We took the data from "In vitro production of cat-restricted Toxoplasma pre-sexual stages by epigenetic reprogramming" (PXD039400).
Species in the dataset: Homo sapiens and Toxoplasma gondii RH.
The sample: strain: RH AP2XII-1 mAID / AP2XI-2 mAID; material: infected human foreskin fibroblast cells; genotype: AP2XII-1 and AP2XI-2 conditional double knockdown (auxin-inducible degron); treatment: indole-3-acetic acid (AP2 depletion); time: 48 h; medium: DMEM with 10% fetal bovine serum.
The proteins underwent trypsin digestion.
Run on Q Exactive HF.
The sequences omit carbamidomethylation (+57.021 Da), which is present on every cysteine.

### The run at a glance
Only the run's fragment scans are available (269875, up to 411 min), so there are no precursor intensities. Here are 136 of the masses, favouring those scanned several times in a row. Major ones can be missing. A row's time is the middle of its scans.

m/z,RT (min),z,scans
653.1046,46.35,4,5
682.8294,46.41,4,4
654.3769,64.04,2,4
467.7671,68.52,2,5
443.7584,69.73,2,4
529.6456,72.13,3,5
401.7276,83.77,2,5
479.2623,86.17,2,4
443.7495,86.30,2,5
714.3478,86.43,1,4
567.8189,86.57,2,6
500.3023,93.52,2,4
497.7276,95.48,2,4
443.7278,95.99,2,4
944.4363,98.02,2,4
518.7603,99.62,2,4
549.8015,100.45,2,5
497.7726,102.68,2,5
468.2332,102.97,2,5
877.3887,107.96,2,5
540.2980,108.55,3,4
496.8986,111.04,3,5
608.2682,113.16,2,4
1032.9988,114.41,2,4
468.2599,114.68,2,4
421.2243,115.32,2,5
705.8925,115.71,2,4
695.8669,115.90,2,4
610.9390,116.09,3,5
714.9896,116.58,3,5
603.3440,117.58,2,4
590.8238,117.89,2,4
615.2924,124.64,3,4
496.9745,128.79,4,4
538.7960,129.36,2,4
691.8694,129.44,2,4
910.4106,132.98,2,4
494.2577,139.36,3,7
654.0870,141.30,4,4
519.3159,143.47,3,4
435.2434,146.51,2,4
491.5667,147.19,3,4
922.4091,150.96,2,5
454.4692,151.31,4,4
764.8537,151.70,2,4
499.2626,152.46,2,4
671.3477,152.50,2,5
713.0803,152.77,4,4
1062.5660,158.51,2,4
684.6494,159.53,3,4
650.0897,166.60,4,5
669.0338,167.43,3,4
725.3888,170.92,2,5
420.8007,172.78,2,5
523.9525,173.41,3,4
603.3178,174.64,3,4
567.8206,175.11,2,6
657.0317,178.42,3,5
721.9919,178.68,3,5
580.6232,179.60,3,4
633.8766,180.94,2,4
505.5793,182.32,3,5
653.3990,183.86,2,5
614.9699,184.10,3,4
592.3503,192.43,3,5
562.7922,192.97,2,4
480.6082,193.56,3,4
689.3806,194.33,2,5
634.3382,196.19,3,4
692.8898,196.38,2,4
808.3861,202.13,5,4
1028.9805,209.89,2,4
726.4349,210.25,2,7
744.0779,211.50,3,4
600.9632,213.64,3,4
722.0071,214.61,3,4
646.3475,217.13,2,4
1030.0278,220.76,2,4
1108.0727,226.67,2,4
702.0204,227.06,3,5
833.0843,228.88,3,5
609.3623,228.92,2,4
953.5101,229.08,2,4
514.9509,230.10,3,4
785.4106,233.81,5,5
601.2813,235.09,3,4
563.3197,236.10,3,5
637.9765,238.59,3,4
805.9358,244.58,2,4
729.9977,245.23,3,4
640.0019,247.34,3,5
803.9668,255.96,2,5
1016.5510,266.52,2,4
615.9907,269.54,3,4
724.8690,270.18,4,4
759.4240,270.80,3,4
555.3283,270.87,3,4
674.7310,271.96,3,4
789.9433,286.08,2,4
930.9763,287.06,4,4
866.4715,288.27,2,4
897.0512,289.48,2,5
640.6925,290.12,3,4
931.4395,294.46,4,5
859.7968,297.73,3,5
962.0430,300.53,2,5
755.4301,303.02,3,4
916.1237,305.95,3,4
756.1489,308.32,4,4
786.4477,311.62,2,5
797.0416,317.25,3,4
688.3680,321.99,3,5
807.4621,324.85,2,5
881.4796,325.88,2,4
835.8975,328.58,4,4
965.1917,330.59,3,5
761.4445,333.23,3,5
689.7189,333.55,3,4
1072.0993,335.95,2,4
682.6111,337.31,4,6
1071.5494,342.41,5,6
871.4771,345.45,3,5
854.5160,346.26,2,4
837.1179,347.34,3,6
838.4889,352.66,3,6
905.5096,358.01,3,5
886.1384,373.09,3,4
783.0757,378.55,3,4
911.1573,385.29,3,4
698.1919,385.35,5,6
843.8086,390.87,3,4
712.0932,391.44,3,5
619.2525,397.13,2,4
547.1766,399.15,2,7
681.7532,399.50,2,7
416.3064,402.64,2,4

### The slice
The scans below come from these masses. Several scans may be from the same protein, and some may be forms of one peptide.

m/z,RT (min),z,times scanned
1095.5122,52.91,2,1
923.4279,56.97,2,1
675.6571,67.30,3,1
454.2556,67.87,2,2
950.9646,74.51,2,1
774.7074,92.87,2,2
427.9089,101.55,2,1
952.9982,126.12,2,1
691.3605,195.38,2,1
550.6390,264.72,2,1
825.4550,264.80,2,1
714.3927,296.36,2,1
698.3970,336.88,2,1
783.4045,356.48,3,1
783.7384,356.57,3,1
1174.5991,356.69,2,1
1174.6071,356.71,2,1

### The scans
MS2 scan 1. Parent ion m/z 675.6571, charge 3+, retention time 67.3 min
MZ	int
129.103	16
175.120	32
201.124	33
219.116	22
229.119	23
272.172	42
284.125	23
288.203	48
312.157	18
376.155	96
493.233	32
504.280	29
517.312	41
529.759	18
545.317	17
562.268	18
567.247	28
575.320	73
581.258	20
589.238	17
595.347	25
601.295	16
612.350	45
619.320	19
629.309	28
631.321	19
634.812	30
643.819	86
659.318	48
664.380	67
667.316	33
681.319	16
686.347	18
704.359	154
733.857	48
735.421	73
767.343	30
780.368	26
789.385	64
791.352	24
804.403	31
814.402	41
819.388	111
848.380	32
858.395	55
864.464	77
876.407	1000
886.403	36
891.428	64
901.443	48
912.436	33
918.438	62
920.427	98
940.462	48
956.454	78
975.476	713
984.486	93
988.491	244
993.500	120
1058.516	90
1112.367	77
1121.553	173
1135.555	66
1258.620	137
Peptide candidates:
1. LADMQHAHQEEAFGALTR (secure)
Source protein: LETM1 domain-containing protein LETM2,mitochondrial (BN1205_082170, V4Z0I9, Toxoplasma gondii)
Peak labels:
175.120: y1
517.312: y5
664.380: y6
735.421: y7
864.464: y8
993.500: y9
1121.553: y10
1258.620: y11
733.857: y13^2+
956.454: y17^2+
767.343: b7
581.258: b10^2+
975.476: y9-H2O
789.385: y14-NH3^2+
886.403: b8-H2O
Looks chimeric with: DLM[Oxidation]VGDEASELR, 2+, precursor 675.81. Ions: b2 229.119, y2 288.203, b3 376.155, y4 504.280, y5 575.320, y6 704.359, y7 819.388, y8 876.407

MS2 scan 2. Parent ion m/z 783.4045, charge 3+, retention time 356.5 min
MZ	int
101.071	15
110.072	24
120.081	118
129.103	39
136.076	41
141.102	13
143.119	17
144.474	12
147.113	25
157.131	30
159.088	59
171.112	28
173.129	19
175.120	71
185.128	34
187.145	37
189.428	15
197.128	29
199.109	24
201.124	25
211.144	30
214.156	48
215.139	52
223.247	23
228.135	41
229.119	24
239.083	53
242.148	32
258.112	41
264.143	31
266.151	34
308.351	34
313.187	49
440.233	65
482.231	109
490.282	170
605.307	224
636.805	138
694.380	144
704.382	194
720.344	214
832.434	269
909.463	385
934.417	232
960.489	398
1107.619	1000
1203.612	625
Peptide candidates:
1. QIQEVIESFASGVQQVDALMR (probable)
Source protein: LETM1 domain-containing protein LETM2,mitochondrial (BN1205_082170, V4Z0I9, Toxoplasma gondii)
Peak labels:
175.120: y1
490.282: y4
605.307: y5
704.382: y6
832.434: y7
960.489: y8
1203.612: y11
242.148: b2
482.231: b4-NH3
694.380: b6-NH3
909.463: b8-H2O
101.071: a1
214.156: a2
185.128: internal AL
201.124: internal EV-CO
228.135: internal VQ
229.119: internal EV
120.081: imm. F

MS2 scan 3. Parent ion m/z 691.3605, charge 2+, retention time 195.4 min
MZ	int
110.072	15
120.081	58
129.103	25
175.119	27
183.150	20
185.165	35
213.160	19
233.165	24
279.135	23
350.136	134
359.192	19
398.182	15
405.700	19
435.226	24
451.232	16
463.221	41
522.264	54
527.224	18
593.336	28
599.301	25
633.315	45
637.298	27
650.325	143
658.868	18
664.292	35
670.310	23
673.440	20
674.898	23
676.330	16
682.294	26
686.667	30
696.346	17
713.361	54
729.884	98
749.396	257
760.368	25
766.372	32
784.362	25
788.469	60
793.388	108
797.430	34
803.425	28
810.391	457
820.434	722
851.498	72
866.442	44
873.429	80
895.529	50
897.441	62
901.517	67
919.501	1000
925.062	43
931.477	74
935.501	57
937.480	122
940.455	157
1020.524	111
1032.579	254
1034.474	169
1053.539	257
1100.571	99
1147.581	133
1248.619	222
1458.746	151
Peptide candidates:
1. SDFIVAVQAFER (secure)
Source protein: LETM1 domain-containing protein LETM2,mitochondrial (BN1205_082170, V4Z0I9, Toxoplasma gondii)
Peak labels:
175.119: y1
451.232: y3
522.264: y4
650.325: y5
749.396: y6
820.434: y7
919.501: y8
1032.579: y9
350.136: b3
463.221: b4
633.315: b6
931.477: b9
435.226: a4
185.165: internal IV-CO
213.160: internal IV
120.081: imm. F

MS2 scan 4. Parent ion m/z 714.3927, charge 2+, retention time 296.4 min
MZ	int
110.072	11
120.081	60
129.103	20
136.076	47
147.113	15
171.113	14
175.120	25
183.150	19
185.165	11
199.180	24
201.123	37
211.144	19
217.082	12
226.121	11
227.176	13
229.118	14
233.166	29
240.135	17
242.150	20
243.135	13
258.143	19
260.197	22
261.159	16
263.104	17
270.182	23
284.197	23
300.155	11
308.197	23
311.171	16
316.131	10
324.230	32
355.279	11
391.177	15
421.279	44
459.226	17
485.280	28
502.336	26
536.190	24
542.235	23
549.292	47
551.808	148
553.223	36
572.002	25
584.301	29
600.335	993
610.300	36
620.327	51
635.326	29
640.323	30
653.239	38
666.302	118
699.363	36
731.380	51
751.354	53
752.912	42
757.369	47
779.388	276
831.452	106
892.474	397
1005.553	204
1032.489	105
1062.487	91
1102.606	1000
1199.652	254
Peptide candidates:
1. DIPPLLLLW[Dioxidation]CR (probable)
Source protein: LETM1 domain-containing protein LETM2,mitochondrial (BN1205_082170, V4Z0I9, Toxoplasma gondii)
Peak labels:
175.120: y1
553.223: y3
666.302: y4
779.388: y5
892.474: y6
1005.553: y7
1102.606: y8
551.808: y8^2+
1199.652: y9
600.335: y9^2+
229.118: b2
536.190: y3-NH3
201.123: a2
183.150: internal IP-CO
199.180: internal LL-CO
211.144: internal IP
227.176: internal LL
308.197: internal IPP
324.230: internal PLL
421.279: internal IPPL

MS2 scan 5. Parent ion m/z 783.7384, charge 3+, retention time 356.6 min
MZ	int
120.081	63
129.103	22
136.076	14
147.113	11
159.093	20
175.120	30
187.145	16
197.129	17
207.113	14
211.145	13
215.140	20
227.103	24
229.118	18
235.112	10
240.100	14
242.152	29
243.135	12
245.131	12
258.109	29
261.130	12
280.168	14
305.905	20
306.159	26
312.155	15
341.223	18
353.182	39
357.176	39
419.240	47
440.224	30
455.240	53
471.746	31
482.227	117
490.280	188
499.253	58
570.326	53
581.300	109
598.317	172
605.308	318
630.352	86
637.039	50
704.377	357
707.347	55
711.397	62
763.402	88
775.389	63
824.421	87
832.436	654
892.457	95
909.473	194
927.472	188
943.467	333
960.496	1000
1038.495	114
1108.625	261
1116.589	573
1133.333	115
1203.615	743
Peptide candidates:
1. QIQEVIESFASGVQQVDALMR isolated at M+1 (secure)
Source protein: LETM1 domain-containing protein LETM2,mitochondrial (BN1205_082170, V4Z0I9, Toxoplasma gondii)
Peak labels:
175.120: y1
306.159: y2
419.240: y3
490.280: y4
605.308: y5
704.377: y6
832.436: y7
960.496: y8
1116.589: y10
1203.615: y11
242.152: b2
499.253: b4
598.317: b5
711.397: b6
927.472: b8
943.467: y8-NH3
471.746: y8-H2O^2+
353.182: b3-NH3
482.227: b4-NH3
581.300: b5-NH3
909.473: b8-H2O
570.326: a5
215.140: internal IE-CO
229.118: internal EV
240.100: internal QE-H2O
243.135: internal IE
245.131: internal LM
258.109: internal QE
357.176: internal QEV
120.081: imm. F

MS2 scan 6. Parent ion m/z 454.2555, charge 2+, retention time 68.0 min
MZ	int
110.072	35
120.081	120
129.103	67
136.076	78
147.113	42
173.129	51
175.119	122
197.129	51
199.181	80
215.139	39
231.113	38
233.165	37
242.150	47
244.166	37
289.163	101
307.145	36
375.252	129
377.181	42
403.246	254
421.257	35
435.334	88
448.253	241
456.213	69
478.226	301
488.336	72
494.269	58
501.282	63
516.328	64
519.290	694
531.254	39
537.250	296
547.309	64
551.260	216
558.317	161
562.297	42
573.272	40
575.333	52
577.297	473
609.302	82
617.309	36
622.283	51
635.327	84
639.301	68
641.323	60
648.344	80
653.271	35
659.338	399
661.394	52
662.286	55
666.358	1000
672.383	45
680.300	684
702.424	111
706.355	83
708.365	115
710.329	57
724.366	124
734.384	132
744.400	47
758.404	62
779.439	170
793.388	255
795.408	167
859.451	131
Peptide candidates:
1. GALFASVSR (probable)
Peak labels:
175.119: y1
448.253: y4
519.290: y5
666.358: y6
779.439: y7
242.150: b3
501.282: y5-H2O
648.344: y6-H2O
120.081: imm. F
Looks chimeric with: VVGVFTVPDKDGK, 3+, precursor 454.26. Ions: y1 147.113, y6 659.338, b7 702.424, y7 758.404, y8 859.451

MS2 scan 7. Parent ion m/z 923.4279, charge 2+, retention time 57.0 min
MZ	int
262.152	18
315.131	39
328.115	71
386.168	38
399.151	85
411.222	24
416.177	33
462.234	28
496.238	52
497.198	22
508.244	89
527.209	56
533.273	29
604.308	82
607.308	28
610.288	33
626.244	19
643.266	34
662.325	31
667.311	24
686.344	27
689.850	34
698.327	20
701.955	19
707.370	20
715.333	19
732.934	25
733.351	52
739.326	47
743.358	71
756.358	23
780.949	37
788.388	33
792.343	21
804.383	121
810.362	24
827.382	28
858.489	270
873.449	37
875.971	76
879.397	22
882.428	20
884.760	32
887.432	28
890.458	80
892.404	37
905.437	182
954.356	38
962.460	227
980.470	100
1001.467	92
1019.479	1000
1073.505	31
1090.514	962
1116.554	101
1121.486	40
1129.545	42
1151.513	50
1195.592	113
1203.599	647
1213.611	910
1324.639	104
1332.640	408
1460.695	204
Peptide candidates:
1. AENAQELAGGTAEAAAESR (probable)
Source protein: LETM1 domain-containing protein LETM2,mitochondrial (BN1205_082170, V4Z0I9, Toxoplasma gondii)
Peak labels:
262.152: y2
462.234: y4
533.273: y5
604.308: y6
733.351: y7
804.383: y8
905.437: y9
962.460: y10
1019.479: y11
1090.514: y12
1203.599: y13
1332.640: y14
1460.695: y15
315.131: b3
386.168: b4
643.266: b6
756.358: b7
827.382: b8
715.333: y7-H2O
887.432: y9-H2O
1001.467: y11-H2O
1073.505: y12-NH3
879.397: y18-NH3^2+
497.198: b5-NH3
626.244: b6-NH3
739.326: b7-NH3
810.362: b8-NH3

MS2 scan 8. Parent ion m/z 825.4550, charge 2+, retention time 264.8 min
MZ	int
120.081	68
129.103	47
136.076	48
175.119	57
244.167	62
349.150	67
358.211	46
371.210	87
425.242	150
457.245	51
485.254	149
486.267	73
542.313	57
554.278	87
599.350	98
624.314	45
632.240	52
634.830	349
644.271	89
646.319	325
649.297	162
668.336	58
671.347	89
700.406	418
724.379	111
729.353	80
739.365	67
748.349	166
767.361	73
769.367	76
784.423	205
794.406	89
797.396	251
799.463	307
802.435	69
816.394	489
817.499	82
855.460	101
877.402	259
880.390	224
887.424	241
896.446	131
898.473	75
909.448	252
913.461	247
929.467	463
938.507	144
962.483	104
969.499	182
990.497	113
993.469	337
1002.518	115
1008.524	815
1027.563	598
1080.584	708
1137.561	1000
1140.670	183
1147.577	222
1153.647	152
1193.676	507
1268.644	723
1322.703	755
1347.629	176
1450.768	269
Peptide candidates:
1. AKQELAAFFQELVR (probable)
Source protein: LETM1 domain-containing protein LETM2,mitochondrial (BN1205_082170, V4Z0I9, Toxoplasma gondii)
Peak labels:
175.119: y1
938.507: y7
1080.584: y9
1193.676: y10
1322.703: y11
1450.768: y12
457.245: b4
120.081: imm. F
Looks chimeric with: LPSRDEVTAIADLVLSM[Oxidation]PTSGER, 3+, precursor 825.09. Ions: y6 646.319, b9 969.499, y9 993.469, b12 1268.644

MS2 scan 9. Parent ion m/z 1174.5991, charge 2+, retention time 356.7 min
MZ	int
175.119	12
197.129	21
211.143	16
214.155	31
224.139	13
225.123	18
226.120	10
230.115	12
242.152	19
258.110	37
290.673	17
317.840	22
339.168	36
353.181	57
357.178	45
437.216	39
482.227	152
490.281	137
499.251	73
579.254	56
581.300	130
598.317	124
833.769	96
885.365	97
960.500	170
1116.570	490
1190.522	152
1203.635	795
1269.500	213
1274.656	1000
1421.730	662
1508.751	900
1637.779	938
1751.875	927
The same neutral mass as scan 2, at another charge and at about the same time. The peaks in common include that scan's b2, y1, y4, y8 and y11.
Peptide candidates:
1. QIQEVIESFASGVQQVDALMR (secure)
Source protein: LETM1 domain-containing protein LETM2,mitochondrial (BN1205_082170, V4Z0I9, Toxoplasma gondii)
Peak labels:
175.119: y1
490.281: y4
960.500: y8
1116.570: y10
1203.635: y11
1274.656: y12
1421.730: y13
1508.751: y14
1637.779: y15
242.152: b2
499.251: b4
598.317: b5
224.139: b2-H2O
225.123: b2-NH3
353.181: b3-NH3
482.227: b4-NH3
581.300: b5-NH3
214.155: a2
230.115: internal QE-CO
258.110: internal QE
339.168: internal QEV-H2O
357.178: internal QEV

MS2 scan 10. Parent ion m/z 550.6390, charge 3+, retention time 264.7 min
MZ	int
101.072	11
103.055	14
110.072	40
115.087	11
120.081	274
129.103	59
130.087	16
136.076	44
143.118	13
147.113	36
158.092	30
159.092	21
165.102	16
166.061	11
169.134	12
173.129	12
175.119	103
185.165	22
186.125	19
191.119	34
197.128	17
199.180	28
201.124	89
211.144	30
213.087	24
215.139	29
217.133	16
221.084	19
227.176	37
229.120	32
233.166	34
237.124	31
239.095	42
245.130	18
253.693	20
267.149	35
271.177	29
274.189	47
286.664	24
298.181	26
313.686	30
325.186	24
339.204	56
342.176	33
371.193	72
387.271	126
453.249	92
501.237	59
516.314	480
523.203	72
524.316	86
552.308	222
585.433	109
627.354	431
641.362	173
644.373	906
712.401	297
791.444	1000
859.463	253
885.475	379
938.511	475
Peptide candidates:
1. AKQELAAFFQELVR (secure)
Source protein: LETM1 domain-containing protein LETM2,mitochondrial (BN1205_082170, V4Z0I9, Toxoplasma gondii)
Peak labels:
175.119: y1
274.189: y2
387.271: y3
516.314: y4
644.373: y5
791.444: y6
938.511: y7
641.362: b6
712.401: b7
859.463: b8
158.092: y1-NH3
313.686: y5-H2O^2+
552.308: b5-H2O
371.193: internal QEL
101.072: imm. Q
120.081: imm. F

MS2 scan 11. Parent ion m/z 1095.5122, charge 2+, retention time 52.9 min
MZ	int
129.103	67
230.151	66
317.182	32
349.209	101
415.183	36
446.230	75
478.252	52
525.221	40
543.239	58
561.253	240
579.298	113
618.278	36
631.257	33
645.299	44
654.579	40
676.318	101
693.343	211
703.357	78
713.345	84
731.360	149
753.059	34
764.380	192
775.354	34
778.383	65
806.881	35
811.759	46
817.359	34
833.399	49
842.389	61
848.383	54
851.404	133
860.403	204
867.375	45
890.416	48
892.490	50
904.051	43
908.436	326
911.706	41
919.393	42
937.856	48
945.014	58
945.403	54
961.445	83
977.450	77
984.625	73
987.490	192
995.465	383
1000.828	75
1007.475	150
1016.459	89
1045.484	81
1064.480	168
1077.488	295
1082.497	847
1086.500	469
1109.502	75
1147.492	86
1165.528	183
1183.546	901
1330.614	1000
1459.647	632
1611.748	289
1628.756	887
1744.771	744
Peptide candidates:
1. TKSEN[Deamidated]GLEFTSSGSANTETTK (secure)
Source protein: Non-selective voltage-gated ion channel VDAC1 (VDAC1, P21796, Homo sapiens)
Peak labels:
349.209: y3
478.252: y4
579.298: y5
693.343: y6
764.380: y7
908.436: y9
995.465: y10
1082.497: y11
1183.546: y12
1330.614: y13
1459.647: y14
230.151: b2
317.182: b3
446.230: b4
561.253: b5
618.278: b6
731.360: b7
860.403: b8
1007.475: b9
129.103: y1-H2O
676.318: y6-NH3
833.399: y8-H2O
890.416: y9-H2O
977.450: y10-H2O
1064.480: y11-H2O
1165.528: y12-H2O
1611.748: y16-H2O
543.239: b5-H2O
713.345: b7-H2O
842.389: b8-H2O
1086.500: parent-H2O^2+
415.183: internal EN[Deamidated]GL

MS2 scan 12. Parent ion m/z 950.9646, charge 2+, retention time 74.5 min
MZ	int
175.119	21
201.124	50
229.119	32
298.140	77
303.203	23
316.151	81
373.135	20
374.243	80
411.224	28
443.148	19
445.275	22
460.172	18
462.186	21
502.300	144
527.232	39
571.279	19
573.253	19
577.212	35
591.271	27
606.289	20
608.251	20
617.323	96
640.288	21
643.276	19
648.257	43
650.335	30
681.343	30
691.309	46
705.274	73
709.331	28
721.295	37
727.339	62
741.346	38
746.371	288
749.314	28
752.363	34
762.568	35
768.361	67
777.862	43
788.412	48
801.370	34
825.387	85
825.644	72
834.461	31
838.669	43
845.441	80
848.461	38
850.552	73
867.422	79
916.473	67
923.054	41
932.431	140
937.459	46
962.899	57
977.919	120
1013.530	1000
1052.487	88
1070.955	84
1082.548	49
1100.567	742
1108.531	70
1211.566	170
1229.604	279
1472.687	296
Peptide candidates:
1. DLSLDQESPAVEDGAQVK (secure)
Source protein: LETM1 domain-containing protein LETM2,mitochondrial (BN1205_082170, V4Z0I9, Toxoplasma gondii)
Peak labels:
374.243: y3
445.275: y4
502.300: y5
617.323: y6
746.371: y7
845.441: y8
916.473: y9
1013.530: y10
1100.567: y11
1229.604: y12
1472.687: y14
229.119: b2
316.151: b3
801.370: b7
1082.548: y11-H2O
298.140: b3-H2O
411.224: b4-H2O
201.124: a2
373.135: internal DQE
460.172: internal DQES

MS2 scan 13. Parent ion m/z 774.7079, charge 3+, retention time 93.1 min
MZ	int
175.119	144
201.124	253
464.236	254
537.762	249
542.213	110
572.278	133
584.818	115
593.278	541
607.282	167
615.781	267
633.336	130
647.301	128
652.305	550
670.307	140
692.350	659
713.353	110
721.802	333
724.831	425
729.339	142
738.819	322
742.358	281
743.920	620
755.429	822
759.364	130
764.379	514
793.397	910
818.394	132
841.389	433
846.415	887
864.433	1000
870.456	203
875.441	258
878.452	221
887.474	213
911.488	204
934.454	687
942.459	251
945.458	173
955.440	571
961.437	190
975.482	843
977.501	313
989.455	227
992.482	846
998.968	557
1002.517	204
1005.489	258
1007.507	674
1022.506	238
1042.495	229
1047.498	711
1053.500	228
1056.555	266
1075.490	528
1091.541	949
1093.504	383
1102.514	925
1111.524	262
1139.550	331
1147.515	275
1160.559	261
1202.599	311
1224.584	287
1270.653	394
Peptide candidates:
1. EVPEGEEKGDLFQATVESETK (secure)
Source protein: LETM1 domain-containing protein LETM2,mitochondrial (BN1205_082170, V4Z0I9, Toxoplasma gondii)
Peak labels:
464.236: y4
593.278: y5
692.350: y6
793.397: y7
864.433: y8
992.482: y9
1139.550: y10
934.454: y17^2+
998.968: y18^2+
1047.498: y19^2+
955.440: b9
846.415: y8-H2O
201.124: a2
542.213: internal PEGEE
670.307: internal PEGEEK

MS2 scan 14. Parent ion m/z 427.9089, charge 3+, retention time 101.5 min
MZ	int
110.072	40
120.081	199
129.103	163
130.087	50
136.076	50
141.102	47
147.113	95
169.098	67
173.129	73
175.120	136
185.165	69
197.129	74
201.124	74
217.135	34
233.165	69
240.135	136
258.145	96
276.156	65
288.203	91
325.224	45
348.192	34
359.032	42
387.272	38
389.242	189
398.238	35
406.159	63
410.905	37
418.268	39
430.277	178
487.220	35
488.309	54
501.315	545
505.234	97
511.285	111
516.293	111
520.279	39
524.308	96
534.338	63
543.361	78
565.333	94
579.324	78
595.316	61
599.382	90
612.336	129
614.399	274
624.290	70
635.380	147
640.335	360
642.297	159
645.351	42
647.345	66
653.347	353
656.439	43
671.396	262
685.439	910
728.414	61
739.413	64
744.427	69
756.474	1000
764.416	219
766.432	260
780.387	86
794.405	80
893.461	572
Peptide candidates:
1. LFKEEFVLEK (secure)
Source protein: LETM1 domain-containing protein LETM2,mitochondrial (BN1205_082170, V4Z0I9, Toxoplasma gondii)
Peak labels:
147.113: y1
276.156: y2
389.242: y3
488.309: y4
635.380: y5
764.416: y6
511.285: y8^2+
647.345: b5
794.405: b6
893.461: b7
129.103: y1-H2O
130.087: y1-NH3
258.145: y2-H2O
233.165: a2
406.159: internal EEF
505.234: internal EEFV
120.081: imm. F

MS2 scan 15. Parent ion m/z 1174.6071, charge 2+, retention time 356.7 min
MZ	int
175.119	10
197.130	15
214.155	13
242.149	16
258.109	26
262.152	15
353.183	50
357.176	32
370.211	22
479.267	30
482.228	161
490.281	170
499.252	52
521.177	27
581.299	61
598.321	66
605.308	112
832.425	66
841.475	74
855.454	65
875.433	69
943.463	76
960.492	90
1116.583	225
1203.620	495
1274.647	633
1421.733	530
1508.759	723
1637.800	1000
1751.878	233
The same neutral mass as scan 2, at another charge and at about the same time. Shared peaks include that scan's b2, y1, y4, y5, y8 and y11.
Peptide candidates:
1. QIQEVIESFASGVQQVDALMR (secure)
Source protein: LETM1 domain-containing protein LETM2,mitochondrial (BN1205_082170, V4Z0I9, Toxoplasma gondii)
Peak labels:
175.119: y1
490.281: y4
605.308: y5
960.492: y8
1116.583: y10
1203.620: y11
1274.647: y12
1421.733: y13
1508.759: y14
1637.800: y15
242.149: b2
370.211: b3
499.252: b4
598.321: b5
943.463: y8-NH3
353.183: b3-NH3
482.228: b4-NH3
581.299: b5-NH3
214.155: a2
258.109: internal QE
357.176: internal QEV

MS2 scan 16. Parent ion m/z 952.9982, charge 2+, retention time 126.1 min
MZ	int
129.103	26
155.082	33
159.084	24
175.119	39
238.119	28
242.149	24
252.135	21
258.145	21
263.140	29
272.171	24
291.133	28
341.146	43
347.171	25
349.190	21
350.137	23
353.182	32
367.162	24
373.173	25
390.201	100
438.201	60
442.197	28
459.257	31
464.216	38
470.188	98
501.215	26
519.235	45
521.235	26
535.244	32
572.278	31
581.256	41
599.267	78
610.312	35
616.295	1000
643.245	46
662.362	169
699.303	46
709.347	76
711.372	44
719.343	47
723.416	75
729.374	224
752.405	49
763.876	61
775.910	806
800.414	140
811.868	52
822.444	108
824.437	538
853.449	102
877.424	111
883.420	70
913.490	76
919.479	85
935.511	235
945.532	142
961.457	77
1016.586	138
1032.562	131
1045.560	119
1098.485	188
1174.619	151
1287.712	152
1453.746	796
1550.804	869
Peptide candidates:
1. TPGPPPGDASLLALPENEK isolated at M+2 (secure)
Source protein: LETM1 domain-containing protein LETM2,mitochondrial (BN1205_082170, V4Z0I9, Toxoplasma gondii)
Peak labels:
390.201: y3
519.235: y4
616.295: y5
729.374: y6
800.414: y7
913.490: y8
1453.746: y14
1550.804: y15
775.910: y15^2+
824.437: y16^2+
353.182: b4
719.343: b8
1174.619: b13
1287.712: b14
129.103: y1-H2O
258.145: y2-H2O
373.173: y3-NH3
599.267: y5-NH3
711.372: y6-H2O
238.119: b3-H2O
155.082: internal PG
252.135: internal PGP
341.146: internal PEN
349.190: internal PGPP
367.162: internal PPGD
438.201: internal PPGDA
464.216: internal PPPGD
470.188: internal PENE

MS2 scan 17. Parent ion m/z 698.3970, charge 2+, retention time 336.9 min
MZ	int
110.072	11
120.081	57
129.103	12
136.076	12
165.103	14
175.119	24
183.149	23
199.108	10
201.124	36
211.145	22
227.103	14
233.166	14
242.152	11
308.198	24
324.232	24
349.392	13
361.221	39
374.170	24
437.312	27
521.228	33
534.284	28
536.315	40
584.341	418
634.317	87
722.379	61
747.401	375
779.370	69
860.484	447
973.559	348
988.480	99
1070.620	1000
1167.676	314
Against scan 4, this peptide measures about 31.99 Da lighter. Shared peaks include that scan's y1. Shifted by that mass: scan 4's y3 to 521.228, y4 to 634.317, y5 to 747.401, y6 to 860.484, y7 to 973.559.
Peptide candidates:
1. DIPPLLLLWCR (secure)
Source protein: LETM1 domain-containing protein LETM2,mitochondrial (BN1205_082170, V4Z0I9, Toxoplasma gondii)
Peak labels:
175.119: y1
521.228: y3
634.317: y4
747.401: y5
860.484: y6
973.559: y7
1070.620: y8
1167.676: y9
584.341: y9^2+
536.315: b5
201.124: a2
183.149: internal IP-CO
211.145: internal IP
308.198: internal IPP
324.232: internal PLL
437.312: internal PLLL

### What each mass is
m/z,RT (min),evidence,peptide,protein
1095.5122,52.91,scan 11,TKSEN[Deamidated]GLEFTSSGSANTETTK,VDAC1
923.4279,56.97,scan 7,AENAQELAGGTAEAAAESR,"LETM1 domain-containing protein LETM2,mitochondrial (V4Z0I9)"
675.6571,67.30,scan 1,LADMQHAHQEEAFGALTR,"LETM1 domain-containing protein LETM2,mitochondrial (V4Z0I9)"
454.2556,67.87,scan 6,GALFASVSR,-
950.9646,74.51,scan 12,DLSLDQESPAVEDGAQVK,"LETM1 domain-containing protein LETM2,mitochondrial (V4Z0I9)"
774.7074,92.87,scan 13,EVPEGEEKGDLFQATVESETK,"LETM1 domain-containing protein LETM2,mitochondrial (V4Z0I9)"
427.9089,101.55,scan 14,LFKEEFVLEK,"LETM1 domain-containing protein LETM2,mitochondrial (V4Z0I9)"
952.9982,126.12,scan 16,TPGPPPGDASLLALPENEK isolated at M+2,"LETM1 domain-containing protein LETM2,mitochondrial (V4Z0I9)"
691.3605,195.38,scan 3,SDFIVAVQAFER,"LETM1 domain-containing protein LETM2,mitochondrial (V4Z0I9)"
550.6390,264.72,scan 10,AKQELAAFFQELVR,"LETM1 domain-containing protein LETM2,mitochondrial (V4Z0I9)"
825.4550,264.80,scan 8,AKQELAAFFQELVR,"LETM1 domain-containing protein LETM2,mitochondrial (V4Z0I9)"
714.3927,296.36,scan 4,DIPPLLLLW[Dioxidation]CR,"LETM1 domain-containing protein LETM2,mitochondrial (V4Z0I9)"
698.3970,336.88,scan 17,DIPPLLLLWCR,"LETM1 domain-containing protein LETM2,mitochondrial (V4Z0I9)"
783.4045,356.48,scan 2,QIQEVIESFASGVQQVDALMR,"LETM1 domain-containing protein LETM2,mitochondrial (V4Z0I9)"
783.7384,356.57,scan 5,QIQEVIESFASGVQQVDALMR isolated at M+1,"LETM1 domain-containing protein LETM2,mitochondrial (V4Z0I9)"
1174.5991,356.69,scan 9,QIQEVIESFASGVQQVDALMR,"LETM1 domain-containing protein LETM2,mitochondrial (V4Z0I9)"
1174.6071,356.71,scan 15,QIQEVIESFASGVQQVDALMR,"LETM1 domain-containing protein LETM2,mitochondrial (V4Z0I9)"

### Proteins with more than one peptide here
- Scans 1, 2, 3, 4, 5, 7, 8, 9, 10, 12, 13, 14, 15, 16 and 17: 10 peptides of LETM1 domain-containing protein LETM2,mitochondrial (BN1205_082170, V4Z0I9, Toxoplasma gondii). These scans cover residues 420-433, 485-494, 583-593, 650-668, 817-837, 889-906, 939-957, 985-1017 and 1080-1097 of its 1101 residues.